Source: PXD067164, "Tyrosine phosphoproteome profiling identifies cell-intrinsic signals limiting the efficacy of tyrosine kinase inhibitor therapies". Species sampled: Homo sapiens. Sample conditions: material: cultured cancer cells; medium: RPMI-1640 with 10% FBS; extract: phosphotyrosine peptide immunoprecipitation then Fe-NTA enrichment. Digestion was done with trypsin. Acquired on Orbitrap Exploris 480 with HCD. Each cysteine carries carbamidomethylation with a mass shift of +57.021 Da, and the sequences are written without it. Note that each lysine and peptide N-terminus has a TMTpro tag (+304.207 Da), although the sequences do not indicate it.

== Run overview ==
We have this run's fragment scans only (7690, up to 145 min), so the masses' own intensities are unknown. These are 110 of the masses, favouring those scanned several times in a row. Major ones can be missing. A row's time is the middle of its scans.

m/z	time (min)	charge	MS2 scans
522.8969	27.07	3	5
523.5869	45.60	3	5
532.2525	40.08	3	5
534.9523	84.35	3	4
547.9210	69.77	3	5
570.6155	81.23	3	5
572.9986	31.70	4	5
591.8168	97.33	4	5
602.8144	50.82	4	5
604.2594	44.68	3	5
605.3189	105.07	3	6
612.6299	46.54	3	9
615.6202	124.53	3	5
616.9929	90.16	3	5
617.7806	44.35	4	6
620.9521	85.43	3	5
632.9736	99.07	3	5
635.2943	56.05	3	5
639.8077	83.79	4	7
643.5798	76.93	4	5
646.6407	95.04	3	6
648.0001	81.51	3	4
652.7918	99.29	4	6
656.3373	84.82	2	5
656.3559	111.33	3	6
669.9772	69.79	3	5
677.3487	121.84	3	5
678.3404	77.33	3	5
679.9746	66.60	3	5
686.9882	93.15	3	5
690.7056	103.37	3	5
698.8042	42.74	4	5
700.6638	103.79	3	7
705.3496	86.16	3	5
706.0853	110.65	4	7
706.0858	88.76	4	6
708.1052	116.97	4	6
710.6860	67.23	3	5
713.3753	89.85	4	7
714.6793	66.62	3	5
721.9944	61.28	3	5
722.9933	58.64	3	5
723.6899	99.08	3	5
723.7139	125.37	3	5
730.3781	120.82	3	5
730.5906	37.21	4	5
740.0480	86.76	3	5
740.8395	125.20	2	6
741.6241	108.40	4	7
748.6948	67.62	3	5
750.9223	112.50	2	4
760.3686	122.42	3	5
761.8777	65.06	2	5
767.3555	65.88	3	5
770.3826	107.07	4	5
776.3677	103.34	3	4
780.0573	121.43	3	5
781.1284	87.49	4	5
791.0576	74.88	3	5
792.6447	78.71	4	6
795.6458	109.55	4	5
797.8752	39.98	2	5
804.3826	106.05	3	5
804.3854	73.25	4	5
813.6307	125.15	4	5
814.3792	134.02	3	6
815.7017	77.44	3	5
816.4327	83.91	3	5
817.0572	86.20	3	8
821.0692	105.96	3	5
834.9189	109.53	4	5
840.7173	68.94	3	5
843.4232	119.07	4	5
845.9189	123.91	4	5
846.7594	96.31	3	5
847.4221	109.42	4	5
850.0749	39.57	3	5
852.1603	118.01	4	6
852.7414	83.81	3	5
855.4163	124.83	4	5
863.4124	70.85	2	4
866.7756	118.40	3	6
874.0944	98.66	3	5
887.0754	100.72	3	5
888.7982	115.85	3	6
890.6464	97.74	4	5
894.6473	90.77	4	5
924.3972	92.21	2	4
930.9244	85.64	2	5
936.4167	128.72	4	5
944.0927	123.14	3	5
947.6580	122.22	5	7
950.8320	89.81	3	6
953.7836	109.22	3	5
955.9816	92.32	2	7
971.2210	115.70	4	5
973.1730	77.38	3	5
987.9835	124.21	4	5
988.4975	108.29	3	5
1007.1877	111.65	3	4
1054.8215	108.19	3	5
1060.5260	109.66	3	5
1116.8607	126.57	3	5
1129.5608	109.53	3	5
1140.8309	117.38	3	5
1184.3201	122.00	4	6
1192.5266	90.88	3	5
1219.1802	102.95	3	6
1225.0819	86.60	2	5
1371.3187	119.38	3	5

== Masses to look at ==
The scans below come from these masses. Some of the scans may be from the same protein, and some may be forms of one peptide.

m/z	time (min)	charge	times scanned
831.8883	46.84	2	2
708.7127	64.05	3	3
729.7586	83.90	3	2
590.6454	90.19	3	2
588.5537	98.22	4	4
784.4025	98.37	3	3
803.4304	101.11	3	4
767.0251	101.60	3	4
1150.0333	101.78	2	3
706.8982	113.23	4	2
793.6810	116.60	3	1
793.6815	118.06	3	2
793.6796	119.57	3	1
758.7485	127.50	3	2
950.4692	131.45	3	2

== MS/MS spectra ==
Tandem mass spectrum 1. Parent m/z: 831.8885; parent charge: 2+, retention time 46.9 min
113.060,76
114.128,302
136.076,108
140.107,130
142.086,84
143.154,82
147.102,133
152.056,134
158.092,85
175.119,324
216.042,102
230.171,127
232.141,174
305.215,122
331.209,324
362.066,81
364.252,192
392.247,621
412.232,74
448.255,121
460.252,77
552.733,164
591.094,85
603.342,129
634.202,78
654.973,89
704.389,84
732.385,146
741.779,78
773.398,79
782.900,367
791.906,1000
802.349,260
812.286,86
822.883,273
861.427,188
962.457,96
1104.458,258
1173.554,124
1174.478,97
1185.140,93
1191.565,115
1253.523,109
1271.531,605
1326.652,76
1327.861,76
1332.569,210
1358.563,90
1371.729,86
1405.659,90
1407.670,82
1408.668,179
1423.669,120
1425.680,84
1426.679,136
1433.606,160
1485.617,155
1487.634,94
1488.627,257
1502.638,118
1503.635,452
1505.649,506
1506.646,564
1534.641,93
Annotation: {"175.119": "y1 +R", "232.141": "y2 +G", "331.209": "y3 +V", "460.252": "y4 +E", "802.349": "y6 +Y[+79.9663]V", "1174.478": "y9 +NEE", "1271.531": "y10 +P", "392.247": "b1 +S", "603.342": "b3 +PN", "732.385": "b4 +E", "861.427": "b5 +E", "1104.458": "b6 +Y[+79.9663]", "1332.569": "b8 +VE", "158.092": "y1-NH3", "1253.523": "y10-H2O", "364.252": "a1", "704.389": "a4", "782.900": "precursor-H3PO4 2+", "822.883": "precursor-H2O 2+", "812.286": "int. PNEEY[+79.9663]V", "136.076": "immonium Y", "216.042": "immonium Y(ph)", "305.215": "whole tag"}
Assignment: SPNEEY[+79.9663]VEVGR (prob. 0.99)
Source protein: cAMP-dependent protein kinase type I-beta regulatory subunit (PRKAR1B, P31321)

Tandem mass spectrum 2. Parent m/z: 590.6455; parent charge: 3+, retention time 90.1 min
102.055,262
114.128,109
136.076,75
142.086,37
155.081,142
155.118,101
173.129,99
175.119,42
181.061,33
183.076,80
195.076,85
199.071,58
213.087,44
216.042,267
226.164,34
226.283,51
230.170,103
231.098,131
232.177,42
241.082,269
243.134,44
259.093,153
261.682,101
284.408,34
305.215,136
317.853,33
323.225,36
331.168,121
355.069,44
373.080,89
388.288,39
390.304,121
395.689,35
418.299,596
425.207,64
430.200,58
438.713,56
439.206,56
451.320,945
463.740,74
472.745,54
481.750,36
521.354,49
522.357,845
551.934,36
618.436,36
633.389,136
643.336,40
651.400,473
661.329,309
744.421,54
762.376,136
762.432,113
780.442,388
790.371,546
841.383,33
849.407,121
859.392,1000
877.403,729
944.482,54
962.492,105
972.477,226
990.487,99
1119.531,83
Annotation: {"451.320": "y1 +K", "226.164": "y1 2+", "522.357": "y2 +A", "261.682": "y2 2+", "651.400": "y3 +E", "780.442": "y4 +E", "418.299": "b1 +I", "661.329": "b2 +Y[+79.9663]", "790.371": "b3 +E", "877.403": "b4 +S", "990.487": "b5 +I", "1119.531": "b6 +E", "633.389": "y3-H2O", "762.432": "y4-H2O", "859.392": "b4-H2O", "972.477": "b5-H2O", "390.304": "a1", "762.376": "a3", "849.407": "a4", "962.492": "a5", "231.098": "int. EE-CO", "241.082": "int. EE-H2O", "243.134": "int. IE", "259.093": "int. EE", "355.069": "int. Y[+79.9663]E-H2O", "373.080": "int. Y[+79.9663]E", "102.055": "immonium E", "136.076": "immonium Y", "216.042": "immonium Y(ph)", "305.215": "whole tag"}
Assignment: IY[+79.9663]ESIEEAK (prob. 0.99)
Source protein: Rho-associated protein kinase 2 (ROCK2, O75116)

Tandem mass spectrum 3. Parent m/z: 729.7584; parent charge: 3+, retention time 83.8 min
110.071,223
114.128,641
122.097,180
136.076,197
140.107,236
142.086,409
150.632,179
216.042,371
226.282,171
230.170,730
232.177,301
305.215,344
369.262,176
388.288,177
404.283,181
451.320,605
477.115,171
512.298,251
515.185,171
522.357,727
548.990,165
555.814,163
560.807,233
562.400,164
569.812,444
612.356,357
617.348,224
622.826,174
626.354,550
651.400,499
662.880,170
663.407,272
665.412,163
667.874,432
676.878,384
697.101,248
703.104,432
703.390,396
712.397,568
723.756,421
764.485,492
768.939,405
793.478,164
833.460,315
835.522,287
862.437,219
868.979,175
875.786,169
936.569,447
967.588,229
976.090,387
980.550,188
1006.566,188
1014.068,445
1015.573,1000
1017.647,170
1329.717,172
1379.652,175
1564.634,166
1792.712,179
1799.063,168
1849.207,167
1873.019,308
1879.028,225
Annotation: {"451.320": "y1 +K", "522.357": "y2 +A", "651.400": "y3 +E", "764.485": "y4 +L", "835.522": "y5 +A", "936.569": "y6 +T", "980.550": "b2 +Y[+79.9663]K", "569.812": "b4 2+ +AS", "626.354": "b5 2+ +I", "676.878": "b6 2+ +T", "712.397": "b7 2+ +A", "768.939": "b8 2+ +L", "833.460": "b9 2+ +E", "868.979": "b10 2+ +A", "560.807": "b4-H2O 2+", "617.348": "b5-H2O 2+", "667.874": "b6-H2O 2+", "703.390": "b7-H2O 2+", "697.101": "precursor-H3PO4 3+", "723.756": "precursor-H2O 3+", "136.076": "immonium Y", "216.042": "immonium Y(ph)", "305.215": "whole tag"}
Assignment: Y[+79.9663]KASITALEAK (prob. 0.95)
Source protein: Myosin-9 (MYH9, P35579)

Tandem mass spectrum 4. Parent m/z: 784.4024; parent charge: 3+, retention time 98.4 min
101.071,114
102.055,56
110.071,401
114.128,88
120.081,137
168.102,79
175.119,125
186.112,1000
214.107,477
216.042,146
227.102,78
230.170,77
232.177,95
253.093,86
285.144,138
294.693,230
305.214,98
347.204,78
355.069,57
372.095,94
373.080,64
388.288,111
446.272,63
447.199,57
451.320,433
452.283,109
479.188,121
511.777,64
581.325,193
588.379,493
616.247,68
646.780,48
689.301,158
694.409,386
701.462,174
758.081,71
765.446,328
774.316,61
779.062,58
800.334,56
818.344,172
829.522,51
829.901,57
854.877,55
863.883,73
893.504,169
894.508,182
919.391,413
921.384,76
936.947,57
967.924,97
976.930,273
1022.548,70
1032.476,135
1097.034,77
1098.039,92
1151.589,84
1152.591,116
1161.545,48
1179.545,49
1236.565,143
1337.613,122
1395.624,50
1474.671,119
Annotation: {"451.320": "y1 +K", "588.379": "y2 +H", "294.693": "y2 2+", "701.462": "y3 +L", "829.522": "y4 +Q", "452.283": "b1 +F", "581.325": "b2 +E", "694.409": "b3 +L", "765.446": "b4 +A", "893.504": "b5 +Q", "1022.548": "b6 +E", "1151.589": "b7 +E", "101.071": "immonium Q", "102.055": "immonium E", "110.071": "immonium H", "120.081": "immonium F", "216.042": "immonium Y(ph)", "305.214": "whole tag", "894.508": "b5 iso1", "1152.591": "b7 iso1"}
Assignment: FELAQEEY[+79.9663]QQLHK (prob. 0.99)
Source protein: Protein WWC3 (WWC3, Q9ULE0)

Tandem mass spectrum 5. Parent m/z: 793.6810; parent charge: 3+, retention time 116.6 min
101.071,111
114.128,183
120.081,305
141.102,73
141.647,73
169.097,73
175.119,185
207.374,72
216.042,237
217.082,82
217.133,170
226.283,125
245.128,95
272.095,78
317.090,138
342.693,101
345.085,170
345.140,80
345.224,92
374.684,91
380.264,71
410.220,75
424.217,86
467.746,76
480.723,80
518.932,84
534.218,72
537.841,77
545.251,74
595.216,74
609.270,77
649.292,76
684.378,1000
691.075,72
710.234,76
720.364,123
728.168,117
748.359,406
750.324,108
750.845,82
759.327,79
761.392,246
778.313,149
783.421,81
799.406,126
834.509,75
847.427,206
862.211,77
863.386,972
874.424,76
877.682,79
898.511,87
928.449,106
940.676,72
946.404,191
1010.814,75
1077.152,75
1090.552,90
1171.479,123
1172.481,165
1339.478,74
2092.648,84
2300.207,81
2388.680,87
Annotation: {"175.119": "y1 +R", "345.224": "y3 +AV", "684.378": "y6 +PNQ", "342.693": "y6 2+", "799.406": "y7 +D", "928.449": "y8 +E", "1171.479": "y9 +Y[+79.9663]", "649.292": "b2 +TY[+79.9663]", "748.359": "b3 +V", "863.386": "b4 +D", "720.364": "a3", "217.133": "int. PF-CO", "245.128": "int. PF", "317.090": "int. TY[+79.9663]-CO", "345.085": "int. TY[+79.9663]", "101.071": "immonium Q", "120.081": "immonium F", "216.042": "immonium Y(ph)", "1172.481": "y9 iso1"}
Assignment: TY[+79.9663]VDPFTY[+79.9663]EDPNQAVR (prob. 0.98)
Source protein: Ephrin type-A receptor 4 (EPHA4, P54764)

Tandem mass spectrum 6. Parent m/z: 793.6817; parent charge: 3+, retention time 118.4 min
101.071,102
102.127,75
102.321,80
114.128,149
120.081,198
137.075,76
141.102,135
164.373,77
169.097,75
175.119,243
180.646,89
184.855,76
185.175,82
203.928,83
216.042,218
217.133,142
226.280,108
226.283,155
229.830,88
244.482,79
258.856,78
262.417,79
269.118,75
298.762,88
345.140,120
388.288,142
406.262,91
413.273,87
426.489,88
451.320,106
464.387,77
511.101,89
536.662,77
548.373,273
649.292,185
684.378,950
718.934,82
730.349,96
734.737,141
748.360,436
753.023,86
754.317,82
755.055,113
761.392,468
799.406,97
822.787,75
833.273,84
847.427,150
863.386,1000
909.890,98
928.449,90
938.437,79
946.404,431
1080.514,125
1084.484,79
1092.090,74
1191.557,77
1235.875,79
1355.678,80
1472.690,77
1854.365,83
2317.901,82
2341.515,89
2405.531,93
The same precursor as scan 5, but 2 min later. Shared peaks include that scan's b2, b3, b4, y1, y6, y7 and y8.
Annotation: {"175.119": "y1 +R", "684.378": "y6", "799.406": "y7 +D", "928.449": "y8 +E", "406.262": "b1 +T", "649.292": "b2 +Y[+79.9663]", "748.360": "b3 +V", "863.386": "b4 +D", "730.349": "b3-H2O", "833.273": "int. PFTY[+79.9663]ED", "101.071": "immonium Q", "120.081": "immonium F", "216.042": "immonium Y(ph)"}
Assignment: TY[+79.9663]VDPFTY[+79.9663]EDPNQAVR (prob. 0.90) / TY[+79.9663]VDPFT[+79.9663]YEDPNQAVR (prob. 0.10)
Source protein: Ephrin type-A receptor 4 (EPHA4, P54764)

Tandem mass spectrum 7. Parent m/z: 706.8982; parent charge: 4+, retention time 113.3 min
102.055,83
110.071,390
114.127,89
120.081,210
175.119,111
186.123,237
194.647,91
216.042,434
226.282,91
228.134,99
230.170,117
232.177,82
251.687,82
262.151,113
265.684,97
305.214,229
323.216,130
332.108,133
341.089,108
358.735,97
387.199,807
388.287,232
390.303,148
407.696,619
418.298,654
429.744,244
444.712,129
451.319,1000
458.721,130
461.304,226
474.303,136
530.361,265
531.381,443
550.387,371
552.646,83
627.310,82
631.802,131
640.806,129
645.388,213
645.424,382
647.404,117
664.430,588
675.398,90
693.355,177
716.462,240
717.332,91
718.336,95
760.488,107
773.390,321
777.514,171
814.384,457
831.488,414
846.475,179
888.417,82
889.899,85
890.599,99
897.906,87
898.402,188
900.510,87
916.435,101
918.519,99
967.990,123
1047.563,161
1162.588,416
Annotation: {"451.319": "y1 +K", "550.387": "y2 +V", "664.430": "y3 +N", "777.514": "y4 +I", "890.599": "y5 +I", "418.298": "b1 +I", "531.381": "b2 +I", "645.424": "b3 +N", "716.462": "b4 +A", "831.488": "b5 +D", "918.519": "b6 +S", "1047.563": "b7 +E", "1162.588": "b8 +D", "846.475": "b10 2+ +PK", "967.990": "b11 2+ +Y[+79.9663]", "647.404": "y3-NH3", "760.488": "y4-NH3", "900.510": "b6-H2O", "390.303": "a1", "228.134": "int. IN", "332.108": "int. DSE", "530.361": "int. PK", "645.388": "int. DPK", "773.390": "int. PKY[+79.9663]", "888.417": "int. DPKY[+79.9663]", "102.055": "immonium E", "216.042": "immonium Y(ph)", "305.214": "whole tag"}
Assignment: IINADSEDPKY[+79.9663]IINVK (prob. 0.99)
Source protein: 26S proteasome regulatory subunit 7 (PSMC2, P35998)

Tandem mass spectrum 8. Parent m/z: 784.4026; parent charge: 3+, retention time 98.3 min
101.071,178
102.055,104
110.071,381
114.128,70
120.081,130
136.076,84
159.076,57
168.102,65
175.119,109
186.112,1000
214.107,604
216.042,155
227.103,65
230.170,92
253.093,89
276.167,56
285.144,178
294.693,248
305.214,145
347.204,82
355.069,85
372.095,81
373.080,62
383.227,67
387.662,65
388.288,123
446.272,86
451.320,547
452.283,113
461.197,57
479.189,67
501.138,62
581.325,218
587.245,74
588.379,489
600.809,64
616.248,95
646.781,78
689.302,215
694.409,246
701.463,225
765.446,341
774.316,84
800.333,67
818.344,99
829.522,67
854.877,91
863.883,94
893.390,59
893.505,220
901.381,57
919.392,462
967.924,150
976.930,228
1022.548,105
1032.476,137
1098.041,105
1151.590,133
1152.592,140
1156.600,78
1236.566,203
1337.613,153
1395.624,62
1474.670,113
Same precursor as scan 4 and at about the same time. Recurring here: that scan's b5, b6, b7, y1, y2, y2 2+, y3 and y4.
Annotation: {"451.320": "y1 +K", "588.379": "y2 +H", "294.693": "y2 2+", "701.463": "y3 +L", "829.522": "y4 +Q", "600.809": "y6 2+ +Y[+79.9663]Q", "452.283": "b1 +F", "581.325": "b2 +E", "694.409": "b3 +L", "765.446": "b4 +A", "893.505": "b5 +Q", "1022.548": "b6 +E", "1151.590": "b7 +E", "501.138": "int. EY[+79.9663]Q", "101.071": "immonium Q", "102.055": "immonium E", "110.071": "immonium H", "120.081": "immonium F", "136.076": "immonium Y", "216.042": "immonium Y(ph)", "305.214": "whole tag", "1152.592": "b7 iso1"}
Assignment: FELAQEEY[+79.9663]QQLHK (prob. 0.99)
Source protein: Protein WWC3 (WWC3, Q9ULE0)

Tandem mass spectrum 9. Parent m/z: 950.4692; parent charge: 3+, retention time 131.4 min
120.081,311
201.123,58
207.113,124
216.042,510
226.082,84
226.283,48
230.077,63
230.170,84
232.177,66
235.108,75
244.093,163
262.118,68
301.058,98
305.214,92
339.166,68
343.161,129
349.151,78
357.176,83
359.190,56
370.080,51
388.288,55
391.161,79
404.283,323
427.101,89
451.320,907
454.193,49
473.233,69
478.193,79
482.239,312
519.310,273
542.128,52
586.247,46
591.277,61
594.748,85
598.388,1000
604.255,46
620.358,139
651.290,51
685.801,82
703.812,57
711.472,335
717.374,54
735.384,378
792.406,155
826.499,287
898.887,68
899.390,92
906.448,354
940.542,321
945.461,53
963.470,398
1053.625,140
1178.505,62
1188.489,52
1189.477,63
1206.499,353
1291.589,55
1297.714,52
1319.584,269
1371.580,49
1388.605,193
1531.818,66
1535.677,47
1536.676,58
Annotation: {"451.320": "y1 +K", "598.388": "y2 +F", "711.472": "y3 +L", "826.499": "y4 +D", "940.542": "y5 +N", "1053.625": "y6 +L", "404.283": "b1 +V", "519.310": "b2 +D", "620.358": "b3 +T", "735.384": "b4 +D", "792.406": "b5 +G", "906.448": "b6 +N", "963.470": "b7 +G", "1206.499": "b8 +Y[+79.9663]", "1319.584": "b9 +I", "717.374": "b4-H2O", "945.461": "b7-H2O", "1188.489": "b8-H2O", "1189.477": "b8-NH3", "1388.605": "b10-H2O", "1535.677": "b11-H2O", "1178.505": "a8", "1291.589": "a9", "201.123": "int. IS", "207.113": "int. SF-CO", "226.082": "int. NE-H2O", "230.077": "int. ND", "235.108": "int. SF", "244.093": "int. NE", "262.118": "int. FN", "301.058": "int. GY[+79.9663]", "339.166": "int. NEL-H2O", "343.161": "int. LND", "349.151": "int. SFN", "357.176": "int. NEL", "391.161": "int. FNE", "478.193": "int. SFNE", "120.081": "immonium F", "216.042": "immonium Y(ph)", "305.214": "whole tag", "1536.676": "b11-H2O iso1"}
Assignment: VDTDGNGY[+79.9663]ISFNELNDLFK (prob. 0.99)
Source protein: Plastin-2 (LCP1, P13796)

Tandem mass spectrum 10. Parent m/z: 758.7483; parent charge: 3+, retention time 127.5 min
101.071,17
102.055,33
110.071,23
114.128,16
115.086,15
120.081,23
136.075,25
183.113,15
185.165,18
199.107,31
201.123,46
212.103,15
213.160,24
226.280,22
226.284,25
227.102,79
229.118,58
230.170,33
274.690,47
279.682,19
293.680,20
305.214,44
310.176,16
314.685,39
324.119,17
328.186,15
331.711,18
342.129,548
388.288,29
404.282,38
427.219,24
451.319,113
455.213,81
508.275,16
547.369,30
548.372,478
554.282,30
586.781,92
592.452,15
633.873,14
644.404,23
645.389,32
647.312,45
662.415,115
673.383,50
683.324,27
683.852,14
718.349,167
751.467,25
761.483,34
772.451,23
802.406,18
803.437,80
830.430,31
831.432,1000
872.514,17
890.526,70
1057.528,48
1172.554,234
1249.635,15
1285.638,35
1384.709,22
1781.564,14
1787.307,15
Annotation: {"451.319": "y1 +K", "548.372": "y2 +P", "274.690": "y2 2+", "662.415": "y3 +N", "331.711": "y3 2+", "761.483": "y4 +V", "890.526": "y5 +E", "404.282": "b1 +V", "647.312": "b2 +Y[+79.9663]", "718.349": "b3 +A", "831.432": "b4 +L", "1057.528": "b6 +PE", "1172.554": "b7 +D", "1285.638": "b8 +L", "1384.709": "b9 +V", "644.404": "y3-H2O", "645.389": "y3-NH3", "872.514": "y5-H2O", "803.437": "a4", "185.165": "int. LV-CO", "199.107": "int. PE-CO", "201.123": "int. DL-CO", "212.103": "int. NP", "213.160": "int. LV", "227.102": "int. PE", "229.118": "int. DL", "324.119": "int. PED-H2O", "328.186": "int. DLV", "342.129": "int. PED", "455.213": "int. LPED", "554.282": "int. PEDLV", "683.324": "int. PEDLVE", "102.055": "immonium E", "136.075": "immonium Y", "305.214": "whole tag"}
Assignment: VY[+79.9663]ALPEDLVEVNPK (prob. 0.99)
Source protein: Plastin-2 (LCP1, P13796)

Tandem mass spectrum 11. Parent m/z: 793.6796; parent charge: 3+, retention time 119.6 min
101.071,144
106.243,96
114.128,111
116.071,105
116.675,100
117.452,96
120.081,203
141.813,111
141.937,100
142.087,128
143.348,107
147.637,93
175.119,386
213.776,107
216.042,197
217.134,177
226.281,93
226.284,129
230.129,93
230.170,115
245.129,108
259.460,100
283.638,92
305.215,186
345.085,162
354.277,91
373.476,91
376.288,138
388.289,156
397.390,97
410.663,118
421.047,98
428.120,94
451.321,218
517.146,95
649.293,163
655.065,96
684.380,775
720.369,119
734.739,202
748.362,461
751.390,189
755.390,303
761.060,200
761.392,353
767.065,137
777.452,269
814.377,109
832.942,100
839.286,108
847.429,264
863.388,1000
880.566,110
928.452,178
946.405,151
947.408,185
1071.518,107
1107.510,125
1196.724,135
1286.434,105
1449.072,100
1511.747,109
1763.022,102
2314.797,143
Same precursor as scan 5, but 3 min later. The peaks in common include scan 5's b2, b3, b4, y1, y6 and y8.
Annotation: {"175.119": "y1 +R", "684.380": "y6", "928.452": "y8 +ED", "649.293": "b2 +TY[+79.9663]", "748.362": "b3 +V", "863.388": "b4 +D", "1107.510": "b6 +PF", "720.369": "a3", "101.071": "immonium Q", "120.081": "immonium F", "216.042": "immonium Y(ph)", "305.215": "whole tag"}
Assignment: TY[+79.9663]VDPFTY[+79.9663]EDPNQAVR (prob. 0.90)
Source protein: Ephrin type-A receptor 4 (EPHA4, P54764)

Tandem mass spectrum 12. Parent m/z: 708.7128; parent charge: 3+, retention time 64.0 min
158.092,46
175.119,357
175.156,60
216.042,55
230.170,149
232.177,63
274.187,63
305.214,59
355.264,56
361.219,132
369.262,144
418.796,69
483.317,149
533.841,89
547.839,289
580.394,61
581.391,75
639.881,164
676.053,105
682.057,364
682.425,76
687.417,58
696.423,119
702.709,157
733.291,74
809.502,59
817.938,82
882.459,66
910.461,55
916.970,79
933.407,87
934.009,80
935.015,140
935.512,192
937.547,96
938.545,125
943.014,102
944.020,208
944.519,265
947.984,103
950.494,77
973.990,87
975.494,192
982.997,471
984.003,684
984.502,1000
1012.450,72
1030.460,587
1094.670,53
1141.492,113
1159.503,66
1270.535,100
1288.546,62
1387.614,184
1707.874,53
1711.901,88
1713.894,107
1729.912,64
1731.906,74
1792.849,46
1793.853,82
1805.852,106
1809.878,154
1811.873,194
Annotation: {"175.119": "y1 +R", "274.187": "y2 +V", "361.219": "y3 +S", "733.291": "y5 +Y[+79.9663]E", "933.407": "y7 +SI", "1030.460": "y8 +P", "1159.503": "y9 +E", "1288.546": "y10 +E", "1387.614": "y11 +V", "369.262": "b1 2+ +K", "418.796": "b2 2+ +V", "483.317": "b3 2+ +E", "1094.670": "b4 +E", "547.839": "b4 2+", "639.881": "b6 2+ +PS", "696.423": "b7 2+ +I", "817.938": "b8 2+ +Y[+79.9663]", "882.459": "b9 2+ +E", "158.092": "y1-NH3", "1012.450": "y8-H2O", "1141.492": "y9-H2O", "1270.535": "y10-H2O", "687.417": "b7-H2O 2+", "916.970": "b10-H2O 2+", "676.053": "precursor-H3PO4 3+", "702.709": "precursor-H2O 3+", "216.042": "immonium Y(ph)", "305.214": "whole tag"}
Assignment: KVEEPSIY[+79.9663]ESVR (prob. 0.99)
Source protein: Dual adapter for phosphotyrosine and 3-phosphotyrosine and 3-phosphoinositide (DAPP1, Q9UN19)

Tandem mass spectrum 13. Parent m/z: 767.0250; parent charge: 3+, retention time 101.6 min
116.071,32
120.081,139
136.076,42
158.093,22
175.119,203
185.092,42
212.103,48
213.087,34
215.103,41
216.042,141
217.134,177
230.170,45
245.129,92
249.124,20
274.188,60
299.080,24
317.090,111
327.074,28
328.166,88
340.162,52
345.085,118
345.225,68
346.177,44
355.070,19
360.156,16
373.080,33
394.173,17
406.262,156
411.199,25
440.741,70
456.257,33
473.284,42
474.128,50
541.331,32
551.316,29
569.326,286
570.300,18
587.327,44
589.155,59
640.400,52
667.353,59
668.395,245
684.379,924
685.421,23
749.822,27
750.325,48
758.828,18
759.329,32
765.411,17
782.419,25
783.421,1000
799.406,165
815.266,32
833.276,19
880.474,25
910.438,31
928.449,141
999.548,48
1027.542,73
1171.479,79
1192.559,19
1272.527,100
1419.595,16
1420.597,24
Compared with scan 11, the neutral mass is about 79.96 Da lighter. Recurring here: scan 11's y1, y6 and y8. Moved by the same mass: scan 11's b2 to 569.326, b3 to 668.395, b4 to 783.421, b6 to 1027.542.
Annotation: {"175.119": "y1 +R", "274.188": "y2 +V", "345.225": "y3 +A", "473.284": "y4 +Q", "587.327": "y5 +N", "684.379": "y6 +P", "799.406": "y7 +D", "928.449": "y8 +E", "1171.479": "y9 +Y[+79.9663]", "1272.527": "y10 +T", "1419.595": "y11 +F", "758.828": "y12 2+ +P", "406.262": "b1 +T", "569.326": "b2 +Y", "668.395": "b3 +V", "783.421": "b4 +D", "880.474": "b5 +P", "1027.542": "b6 +F", "158.093": "y1-NH3", "456.257": "y4-NH3", "570.300": "y5-NH3", "667.353": "y6-NH3", "910.438": "y8-H2O", "749.822": "y12-H2O 2+", "551.316": "b2-H2O", "765.411": "b4-H2O", "541.331": "a2", "640.400": "a3", "999.548": "a6", "185.092": "int. DP-CO", "212.103": "int. PN", "213.087": "int. DP", "215.103": "int. VD", "217.134": "int. PF-CO", "245.129": "int. PF", "249.124": "int. FT", "317.090": "int. TY[+79.9663]-CO", "327.074": "int. TY[+79.9663]-H2O", "328.166": "int. PFT-H2O", "340.162": "int. PNQ", "345.085": "int. TY[+79.9663]", "346.177": "int. PFT", "355.070": "int. Y[+79.9663]E-H2O", "360.156": "int. DPF", "373.080": "int. Y[+79.9663]E", "411.199": "int. PNQA", "474.128": "int. TY[+79.9663]E", "589.155": "int. TY[+79.9663]ED", "833.276": "int. PFTY[+79.9663]ED", "120.081": "immonium F", "136.076": "immonium Y", "216.042": "immonium Y(ph)", "750.325": "y12-H2O 2+ iso1", "759.329": "y12 2+ iso1", "1420.597": "y11 iso1"}
Assignment: TYVDPFTY[+79.9663]EDPNQAVR (prob. 0.99)
Source protein: Ephrin type-A receptor 4 (EPHA4, P54764)

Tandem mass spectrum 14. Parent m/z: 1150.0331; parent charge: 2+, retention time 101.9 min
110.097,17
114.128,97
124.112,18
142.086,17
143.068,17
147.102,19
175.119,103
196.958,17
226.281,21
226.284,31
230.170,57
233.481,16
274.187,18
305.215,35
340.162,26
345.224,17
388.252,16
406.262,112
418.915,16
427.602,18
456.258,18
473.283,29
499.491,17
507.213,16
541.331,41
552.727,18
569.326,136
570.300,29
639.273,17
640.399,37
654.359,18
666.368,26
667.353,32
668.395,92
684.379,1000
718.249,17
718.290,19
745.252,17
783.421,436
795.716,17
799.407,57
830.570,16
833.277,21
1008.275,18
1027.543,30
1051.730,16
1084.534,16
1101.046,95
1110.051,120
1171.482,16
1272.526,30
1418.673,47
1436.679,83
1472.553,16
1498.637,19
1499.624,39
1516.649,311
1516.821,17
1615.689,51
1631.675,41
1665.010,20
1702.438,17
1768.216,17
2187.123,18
Same neutral mass as scan 13, at another charge and at about the same time. Recurring here: scan 13's y1, y2, y3, y4, y6, y7, y9 and y10.
Annotation: {"175.119": "y1 +R", "274.187": "y2 +V", "345.224": "y3 +A", "473.283": "y4 +Q", "684.379": "y6 +PN", "799.407": "y7 +D", "1171.482": "y9 +Y[+79.9663]E", "1272.526": "y10 +T", "1516.649": "y12 +PF", "1631.675": "y13 +D", "406.262": "b1 +T", "569.326": "b2 +Y", "668.395": "b3 +V", "783.421": "b4 +D", "1027.543": "b6 +PF", "1615.689": "b10", "456.258": "y4-NH3", "570.300": "y5-NH3", "667.353": "y6-NH3", "1498.637": "y12-H2O", "1499.624": "y12-NH3", "541.331": "a2", "640.399": "a3", "1101.046": "precursor-H3PO4 2+", "340.162": "int. PNQ", "718.249": "int. PFTY[+79.9663]E", "833.277": "int. PFTY[+79.9663]ED", "305.215": "whole tag"}
Assignment: TYVDPFTY[+79.9663]EDPNQAVR (prob. 0.99)
Source protein: Ephrin type-A receptor 4 (EPHA4, P54764)

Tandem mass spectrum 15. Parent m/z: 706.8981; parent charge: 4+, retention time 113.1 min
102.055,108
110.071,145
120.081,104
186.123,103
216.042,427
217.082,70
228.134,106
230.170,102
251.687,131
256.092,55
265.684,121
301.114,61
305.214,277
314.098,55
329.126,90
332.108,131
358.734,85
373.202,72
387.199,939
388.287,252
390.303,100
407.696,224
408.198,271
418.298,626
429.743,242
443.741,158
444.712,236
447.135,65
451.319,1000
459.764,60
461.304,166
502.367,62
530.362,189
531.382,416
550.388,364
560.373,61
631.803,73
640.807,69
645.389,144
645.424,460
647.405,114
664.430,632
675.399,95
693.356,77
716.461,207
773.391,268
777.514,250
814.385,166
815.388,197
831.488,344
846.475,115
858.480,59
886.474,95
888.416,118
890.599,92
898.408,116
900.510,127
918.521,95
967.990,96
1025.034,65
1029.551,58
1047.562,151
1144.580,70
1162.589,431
Same precursor as scan 7 and at about the same time. Recurring here: that scan's b8, b10 2+, b11 2+, y1, y2, y3, y4 and y5.
Annotation: {"451.319": "y1 +K", "550.388": "y2 +V", "664.430": "y3 +N", "777.514": "y4 +I", "890.599": "y5 +I", "418.298": "b1 +I", "531.382": "b2 +I", "645.424": "b3 +N", "716.461": "b4 +A", "831.488": "b5 +D", "918.521": "b6 +S", "1047.562": "b7 +E", "1162.589": "b8 +D", "846.475": "b10 2+ +PK", "967.990": "b11 2+ +Y[+79.9663]", "647.405": "y3-NH3", "900.510": "b6-H2O", "1029.551": "b7-H2O", "1144.580": "b8-H2O", "390.303": "a1", "217.082": "int. SE", "228.134": "int. IN", "301.114": "int. NAD", "314.098": "int. DSE-H2O", "332.108": "int. DSE", "447.135": "int. DSED", "502.367": "int. PK-CO", "530.362": "int. PK", "645.389": "int. DPK", "773.391": "int. PKY[+79.9663]", "886.474": "int. PKY[+79.9663]I", "888.416": "int. DPKY[+79.9663]", "102.055": "immonium E", "216.042": "immonium Y(ph)", "305.214": "whole tag"}
Assignment: IINADSEDPKY[+79.9663]IINVK (prob. 0.99)
Source protein: 26S proteasome regulatory subunit 7 (PSMC2, P35998)

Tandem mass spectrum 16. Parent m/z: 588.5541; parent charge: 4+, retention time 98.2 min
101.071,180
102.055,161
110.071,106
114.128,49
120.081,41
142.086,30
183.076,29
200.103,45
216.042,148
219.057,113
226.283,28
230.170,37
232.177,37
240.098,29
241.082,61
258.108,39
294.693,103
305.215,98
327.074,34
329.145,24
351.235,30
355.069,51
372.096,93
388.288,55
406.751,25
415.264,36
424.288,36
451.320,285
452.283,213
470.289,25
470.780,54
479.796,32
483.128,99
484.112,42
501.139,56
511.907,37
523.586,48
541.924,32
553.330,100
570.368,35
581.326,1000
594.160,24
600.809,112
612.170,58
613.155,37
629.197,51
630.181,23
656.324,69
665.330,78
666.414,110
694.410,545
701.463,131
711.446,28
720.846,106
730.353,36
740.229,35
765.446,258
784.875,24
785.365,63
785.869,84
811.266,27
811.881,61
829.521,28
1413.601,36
Same neutral mass as scan 8, at another charge and at about the same time. Shared peaks include scan 8's b2, b3, b4, y1, y2 2+, y3, y4 and y6 2+.
Annotation: {"451.320": "y1 +K", "294.693": "y2 2+ +H", "701.463": "y3 +L", "351.235": "y3 2+", "829.521": "y4 +Q", "415.264": "y4 2+", "600.809": "y6 2+ +Y[+79.9663]Q", "665.330": "y7 2+ +E", "452.283": "b1 +F", "581.326": "b2 +E", "694.410": "b3 +L", "765.446": "b4 +A", "570.368": "y2-H2O", "406.751": "y4-NH3 2+", "470.780": "y5-NH3 2+", "656.324": "y7-H2O 2+", "720.846": "y8-H2O 2+", "784.875": "y9-H2O 2+", "785.365": "y9-NH3 2+", "424.288": "a1", "553.330": "a2", "666.414": "a3", "200.103": "int. AQ", "240.098": "int. QE-H2O", "258.108": "int. QE", "329.145": "int. AQE", "372.096": "int. Y[+79.9663]Q", "483.128": "int. EY[+79.9663]Q-H2O", "501.139": "int. EY[+79.9663]Q", "629.197": "int. EY[+79.9663]QQ", "630.181": "int. QEEY[+79.9663]", "101.071": "immonium Q", "102.055": "immonium E", "110.071": "immonium H", "120.081": "immonium F", "216.042": "immonium Y(ph)", "305.215": "whole tag", "785.869": "y9-NH3 2+ iso1"}
Assignment: FELAQEEY[+79.9663]QQLHK (prob. 0.99)
Source protein: Protein WWC3 (WWC3, Q9ULE0)

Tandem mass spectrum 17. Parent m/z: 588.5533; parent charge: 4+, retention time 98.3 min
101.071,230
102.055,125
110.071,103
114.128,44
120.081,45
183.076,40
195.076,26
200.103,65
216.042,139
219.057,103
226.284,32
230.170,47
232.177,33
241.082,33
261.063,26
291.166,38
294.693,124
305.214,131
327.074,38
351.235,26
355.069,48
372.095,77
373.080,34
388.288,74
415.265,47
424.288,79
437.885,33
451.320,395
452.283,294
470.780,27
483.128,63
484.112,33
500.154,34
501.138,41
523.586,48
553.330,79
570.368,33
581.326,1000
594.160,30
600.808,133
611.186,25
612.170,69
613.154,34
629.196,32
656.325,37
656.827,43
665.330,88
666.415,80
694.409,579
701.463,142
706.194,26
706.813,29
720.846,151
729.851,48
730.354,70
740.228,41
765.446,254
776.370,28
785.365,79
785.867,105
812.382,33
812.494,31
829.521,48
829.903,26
The same neutral mass as scan 4, in a different charge state and at about the same time. Recurring here: that scan's b1, b2, b3, b4, y1, y2 2+, y3 and y4.
Annotation: {"451.320": "y1 +K", "294.693": "y2 2+ +H", "701.463": "y3 +L", "351.235": "y3 2+", "829.521": "y4 +Q", "415.265": "y4 2+", "600.808": "y6 2+ +Y[+79.9663]Q", "665.330": "y7 2+ +E", "729.851": "y8 2+ +E", "452.283": "b1 +F", "581.326": "b2 +E", "694.409": "b3 +L", "765.446": "b4 +A", "570.368": "y2-H2O", "812.494": "y4-NH3", "470.780": "y5-NH3 2+", "656.325": "y7-H2O 2+", "720.846": "y8-H2O 2+", "785.365": "y9-NH3 2+", "424.288": "a1", "553.330": "a2", "666.415": "a3", "200.103": "int. AQ", "355.069": "int. EY[+79.9663]-H2O", "372.095": "int. Y[+79.9663]Q", "373.080": "int. EY[+79.9663]", "483.128": "int. EY[+79.9663]Q-H2O", "500.154": "int. Y[+79.9663]QQ", "501.138": "int. EY[+79.9663]Q", "629.196": "int. EY[+79.9663]QQ", "101.071": "immonium Q", "102.055": "immonium E", "110.071": "immonium H", "120.081": "immonium F", "216.042": "immonium Y(ph)", "305.214": "whole tag", "656.827": "y7-H2O 2+ iso1", "730.354": "y8 2+ iso1", "785.867": "y9-NH3 2+ iso1"}
Assignment: FELAQEEY[+79.9663]QQLHK (prob. 0.99)
Source protein: Protein WWC3 (WWC3, Q9ULE0)

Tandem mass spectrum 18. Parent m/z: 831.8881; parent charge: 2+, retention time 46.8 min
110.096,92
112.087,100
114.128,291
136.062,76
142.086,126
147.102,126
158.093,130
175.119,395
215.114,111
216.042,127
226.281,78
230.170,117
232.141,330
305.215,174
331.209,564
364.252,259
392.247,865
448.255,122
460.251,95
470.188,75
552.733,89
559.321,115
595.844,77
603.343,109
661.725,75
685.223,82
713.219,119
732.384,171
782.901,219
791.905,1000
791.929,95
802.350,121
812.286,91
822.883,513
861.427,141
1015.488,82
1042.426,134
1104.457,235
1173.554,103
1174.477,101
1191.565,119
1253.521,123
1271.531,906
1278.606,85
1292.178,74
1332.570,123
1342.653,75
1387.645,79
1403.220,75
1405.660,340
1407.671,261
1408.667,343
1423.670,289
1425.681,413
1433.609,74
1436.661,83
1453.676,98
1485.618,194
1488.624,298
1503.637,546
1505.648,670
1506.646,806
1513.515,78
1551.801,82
The same precursor as scan 1 and at about the same time. Shared peaks include that scan's b8, y1, y2, y3, y4, y6, y9 and y10.
Annotation: {"175.119": "y1 +R", "232.141": "y2 +G", "331.209": "y3 +V", "460.251": "y4 +E", "559.321": "y5 +V", "802.350": "y6 +Y[+79.9663]", "1174.477": "y9 +NEE", "1271.531": "y10 +P", "392.247": "b1 +S", "603.343": "b3 +PN", "732.384": "b4 +E", "861.427": "b5 +E", "1104.457": "b6 +Y[+79.9663]", "1332.570": "b8 +VE", "158.093": "y1-NH3", "215.114": "y2-NH3", "1042.426": "y8-H2O", "1253.521": "y10-H2O", "364.252": "a1", "782.901": "precursor-H3PO4 2+", "822.883": "precursor-H2O 2+", "470.188": "int. PNEE", "713.219": "int. PNEEY[+79.9663]", "812.286": "int. PNEEY[+79.9663]V", "112.087": "immonium R-NH3", "216.042": "immonium Y(ph)", "305.215": "whole tag"}
Assignment: SPNEEY[+79.9663]VEVGR (prob. 0.99)
Source protein: cAMP-dependent protein kinase type I-beta regulatory subunit (PRKAR1B, P31321)

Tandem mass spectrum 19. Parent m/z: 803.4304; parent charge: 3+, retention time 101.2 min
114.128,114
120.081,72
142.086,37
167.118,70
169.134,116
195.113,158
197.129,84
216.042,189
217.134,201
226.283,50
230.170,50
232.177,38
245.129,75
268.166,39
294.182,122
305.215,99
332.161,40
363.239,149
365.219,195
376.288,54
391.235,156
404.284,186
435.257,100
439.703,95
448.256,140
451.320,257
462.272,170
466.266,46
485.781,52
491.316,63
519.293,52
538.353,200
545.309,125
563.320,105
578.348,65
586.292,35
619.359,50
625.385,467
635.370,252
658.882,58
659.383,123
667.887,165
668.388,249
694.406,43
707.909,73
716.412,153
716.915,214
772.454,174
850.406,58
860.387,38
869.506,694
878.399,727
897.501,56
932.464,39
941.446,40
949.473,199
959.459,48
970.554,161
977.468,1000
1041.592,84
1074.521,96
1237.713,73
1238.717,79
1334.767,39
Annotation: {"451.320": "y1 +K", "538.353": "y2 +S", "625.385": "y3 +S", "772.454": "y4 +F", "869.506": "y5 +P", "435.257": "y5 2+", "970.554": "y6 +T", "485.781": "y6 2+", "1041.592": "y7 +A", "1237.713": "y9 +PV", "619.359": "y9 2+", "1334.767": "y10 +P", "667.887": "y10 2+", "716.412": "y11 2+ +P", "404.284": "b1 +V", "491.316": "b2 +S", "578.348": "b3 +S", "635.370": "b4 +G", "878.399": "b5 +Y[+79.9663]", "977.468": "b6 +V", "1074.521": "b7 +P", "658.882": "y10-H2O 2+", "860.387": "b5-H2O", "959.459": "b6-H2O", "376.288": "a1", "850.406": "a5", "949.473": "a6", "167.118": "int. PP-CO", "169.134": "int. VP-CO", "195.113": "int. PP", "197.129": "int. VP", "217.134": "int. PF-CO", "245.129": "int. PF", "268.166": "int. PVA", "294.182": "int. VPP", "332.161": "int. PFS", "365.219": "int. PPVA", "391.235": "int. VPPP", "462.272": "int. PPPVA", "466.266": "int. PPVAT", "563.320": "int. PPPVAT", "120.081": "immonium F", "216.042": "immonium Y(ph)", "305.215": "whole tag", "668.388": "y10 2+ iso1", "716.915": "y11 2+ iso1", "1238.717": "y9 iso1"}
Assignment: VSSGY[+79.9663]VPPPVATPFSSK (prob. 0.99)
Source protein: Zyxin (ZYX, Q15942)

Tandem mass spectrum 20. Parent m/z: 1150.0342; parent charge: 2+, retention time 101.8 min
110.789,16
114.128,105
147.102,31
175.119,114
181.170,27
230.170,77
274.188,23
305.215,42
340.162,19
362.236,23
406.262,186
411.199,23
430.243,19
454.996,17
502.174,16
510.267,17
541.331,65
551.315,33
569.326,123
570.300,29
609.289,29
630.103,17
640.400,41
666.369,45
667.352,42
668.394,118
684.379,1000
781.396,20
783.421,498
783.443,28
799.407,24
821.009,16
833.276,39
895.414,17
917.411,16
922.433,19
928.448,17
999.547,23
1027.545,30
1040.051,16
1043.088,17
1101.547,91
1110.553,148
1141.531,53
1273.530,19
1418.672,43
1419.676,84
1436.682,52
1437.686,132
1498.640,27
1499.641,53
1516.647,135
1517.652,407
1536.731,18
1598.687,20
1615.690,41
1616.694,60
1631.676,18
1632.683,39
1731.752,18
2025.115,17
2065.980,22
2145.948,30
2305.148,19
Same neutral mass as scan 13, in a different charge state and at about the same time. Shared peaks include scan 13's b3, b4, b6, y1, y2, y6, y7 and y8.
Annotation: {"175.119": "y1 +R", "274.188": "y2 +V", "684.379": "y6", "799.407": "y7 +D", "928.448": "y8 +E", "1516.647": "y12", "1631.676": "y13 +D", "406.262": "b1 +T", "569.326": "b2 +Y", "668.394": "b3 +V", "783.421": "b4 +D", "1027.545": "b6 +PF", "1615.690": "b10", "570.300": "y5-NH3", "667.352": "y6-NH3", "781.396": "y7-H2O", "1498.640": "y12-H2O", "551.315": "b2-H2O", "541.331": "a2", "640.400": "a3", "999.547": "a6", "1141.531": "precursor-NH3 2+", "340.162": "int. PNQ", "411.199": "int. PNQA", "510.267": "int. PNQAV", "833.276": "int. PFTY[+79.9663]ED", "305.215": "whole tag", "1616.694": "b10 iso1"}
Assignment: TYVDPFTY[+79.9663]EDPNQAVR (prob. 0.75) / TYVDPFT[+79.9663]YEDPNQAVR (prob. 0.25)
Source protein: Ephrin type-A receptor 4 (EPHA4, P54764)

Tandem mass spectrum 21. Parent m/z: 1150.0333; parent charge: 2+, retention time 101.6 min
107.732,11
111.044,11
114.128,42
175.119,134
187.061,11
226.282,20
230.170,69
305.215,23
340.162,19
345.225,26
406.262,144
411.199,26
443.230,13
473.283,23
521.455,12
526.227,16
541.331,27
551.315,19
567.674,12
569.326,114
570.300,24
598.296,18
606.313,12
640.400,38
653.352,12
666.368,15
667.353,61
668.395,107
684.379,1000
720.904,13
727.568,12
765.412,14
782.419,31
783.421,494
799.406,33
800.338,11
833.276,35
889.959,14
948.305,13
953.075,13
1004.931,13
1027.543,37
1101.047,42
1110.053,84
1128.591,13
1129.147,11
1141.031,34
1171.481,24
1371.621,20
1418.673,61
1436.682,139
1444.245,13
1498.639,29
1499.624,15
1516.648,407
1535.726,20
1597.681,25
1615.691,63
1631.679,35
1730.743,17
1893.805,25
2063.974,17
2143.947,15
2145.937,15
The same precursor as scan 14 and at about the same time. Shared peaks include scan 14's y1, y3, y4, y6, y7, y9, y12 and y13.
Annotation: {"175.119": "y1 +R", "345.225": "y3 +AV", "473.283": "y4 +Q", "684.379": "y6 +PN", "799.406": "y7 +D", "1171.481": "y9 +Y[+79.9663]E", "1516.648": "y12 +PFT", "1631.679": "y13 +D", "1730.743": "y14 +V", "1893.805": "y15 +Y", "406.262": "b1 +T", "569.326": "b2 +Y", "668.395": "b3 +V", "783.421": "b4 +D", "1027.543": "b6 +PF", "1128.591": "b7 +T", "1371.621": "b8 +Y[+79.9663]", "1615.691": "b10 +ED", "570.300": "y5-NH3", "667.353": "y6-NH3", "1498.639": "y12-H2O", "1499.624": "y12-NH3", "551.315": "b2-H2O", "765.412": "b4-H2O", "1597.681": "b10-H2O", "541.331": "a2", "640.400": "a3", "1101.047": "precursor-H3PO4 2+", "1141.031": "precursor-H2O 2+", "340.162": "int. PNQ", "411.199": "int. PNQA", "833.276": "int. PFTY[+79.9663]ED", "305.215": "whole tag"}
Assignment: TYVDPFTY[+79.9663]EDPNQAVR (prob. 0.99)
Source protein: Ephrin type-A receptor 4 (EPHA4, P54764)

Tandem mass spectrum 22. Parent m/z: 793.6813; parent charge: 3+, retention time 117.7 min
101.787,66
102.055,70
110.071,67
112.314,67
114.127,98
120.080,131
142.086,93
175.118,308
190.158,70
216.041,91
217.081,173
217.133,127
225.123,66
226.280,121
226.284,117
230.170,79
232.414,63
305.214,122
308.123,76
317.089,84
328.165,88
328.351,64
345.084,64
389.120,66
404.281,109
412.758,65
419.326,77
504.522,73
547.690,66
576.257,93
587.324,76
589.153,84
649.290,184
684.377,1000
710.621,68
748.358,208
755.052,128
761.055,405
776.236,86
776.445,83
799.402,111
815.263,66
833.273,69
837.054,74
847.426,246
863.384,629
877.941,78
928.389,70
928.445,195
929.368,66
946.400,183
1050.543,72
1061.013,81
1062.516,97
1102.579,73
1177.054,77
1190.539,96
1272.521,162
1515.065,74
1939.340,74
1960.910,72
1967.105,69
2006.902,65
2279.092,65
Same precursor as scan 5. Shared peaks include scan 5's b2, b3, b4, y1, y6, y7 and y8.
Annotation: {"175.118": "y1 +R", "587.324": "y5", "684.377": "y6 +P", "799.402": "y7 +D", "928.445": "y8 +E", "1272.521": "y10 +TY[+79.9663]", "649.290": "b2 +TY[+79.9663]", "748.358": "b3 +V", "863.384": "b4 +D", "1190.539": "b7-H2O", "589.153": "int. TY[+79.9663]ED", "833.273": "int. PFTY[+79.9663]ED", "102.055": "immonium E", "120.080": "immonium F", "216.041": "immonium Y(ph)", "305.214": "whole tag"}
Assignment: TY[+79.9663]VDPFTY[+79.9663]EDPNQAVR (prob. 0.90) / TY[+79.9663]VDPFT[+79.9663]YEDPNQAVR (prob. 0.05)
Source protein: Ephrin type-A receptor 4 (EPHA4, P54764)

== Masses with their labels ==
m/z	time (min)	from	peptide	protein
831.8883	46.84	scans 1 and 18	SPNEEY[+79.9663]VEVGR	PRKAR1B
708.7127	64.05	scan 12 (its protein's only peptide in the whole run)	KVEEPSIY[+79.9663]ESVR	DAPP1 (rests on one peptide)
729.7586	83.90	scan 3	Y[+79.9663]KASITALEAK	MYH9
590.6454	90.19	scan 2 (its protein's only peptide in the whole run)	IY[+79.9663]ESIEEAK	ROCK2 (rests on one peptide)
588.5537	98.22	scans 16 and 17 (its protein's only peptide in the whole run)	FELAQEEY[+79.9663]QQLHK	WWC3 (rests on one peptide)
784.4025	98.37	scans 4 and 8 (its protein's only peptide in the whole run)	FELAQEEY[+79.9663]QQLHK	WWC3 (rests on one peptide)
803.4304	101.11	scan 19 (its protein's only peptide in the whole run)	VSSGY[+79.9663]VPPPVATPFSSK	ZYX (rests on one peptide)
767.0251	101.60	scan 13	TYVDPFTY[+79.9663]EDPNQAVR	EPHA4
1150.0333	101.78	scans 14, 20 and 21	TYVDPFTY[+79.9663]EDPNQAVR	EPHA4
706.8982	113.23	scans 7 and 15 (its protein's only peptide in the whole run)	IINADSEDPKY[+79.9663]IINVK	PSMC2 (rests on one peptide)
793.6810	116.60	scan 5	TY[+79.9663]VDPFTY[+79.9663]EDPNQAVR	EPHA4
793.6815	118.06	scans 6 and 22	TY[+79.9663]VDPFTY[+79.9663]EDPNQAVR (site uncertain)	EPHA4
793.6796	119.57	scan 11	TY[+79.9663]VDPFTY[+79.9663]EDPNQAVR	EPHA4
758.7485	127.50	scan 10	VY[+79.9663]ALPEDLVEVNPK	LCP1
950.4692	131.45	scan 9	VDTDGNGY[+79.9663]ISFNELNDLFK	LCP1

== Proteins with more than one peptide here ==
- Scans 9 and 10: 2 peptides of Plastin-2 (LCP1, P13796). These scans cover residues 21-39 and 597-610 of its 627 residues.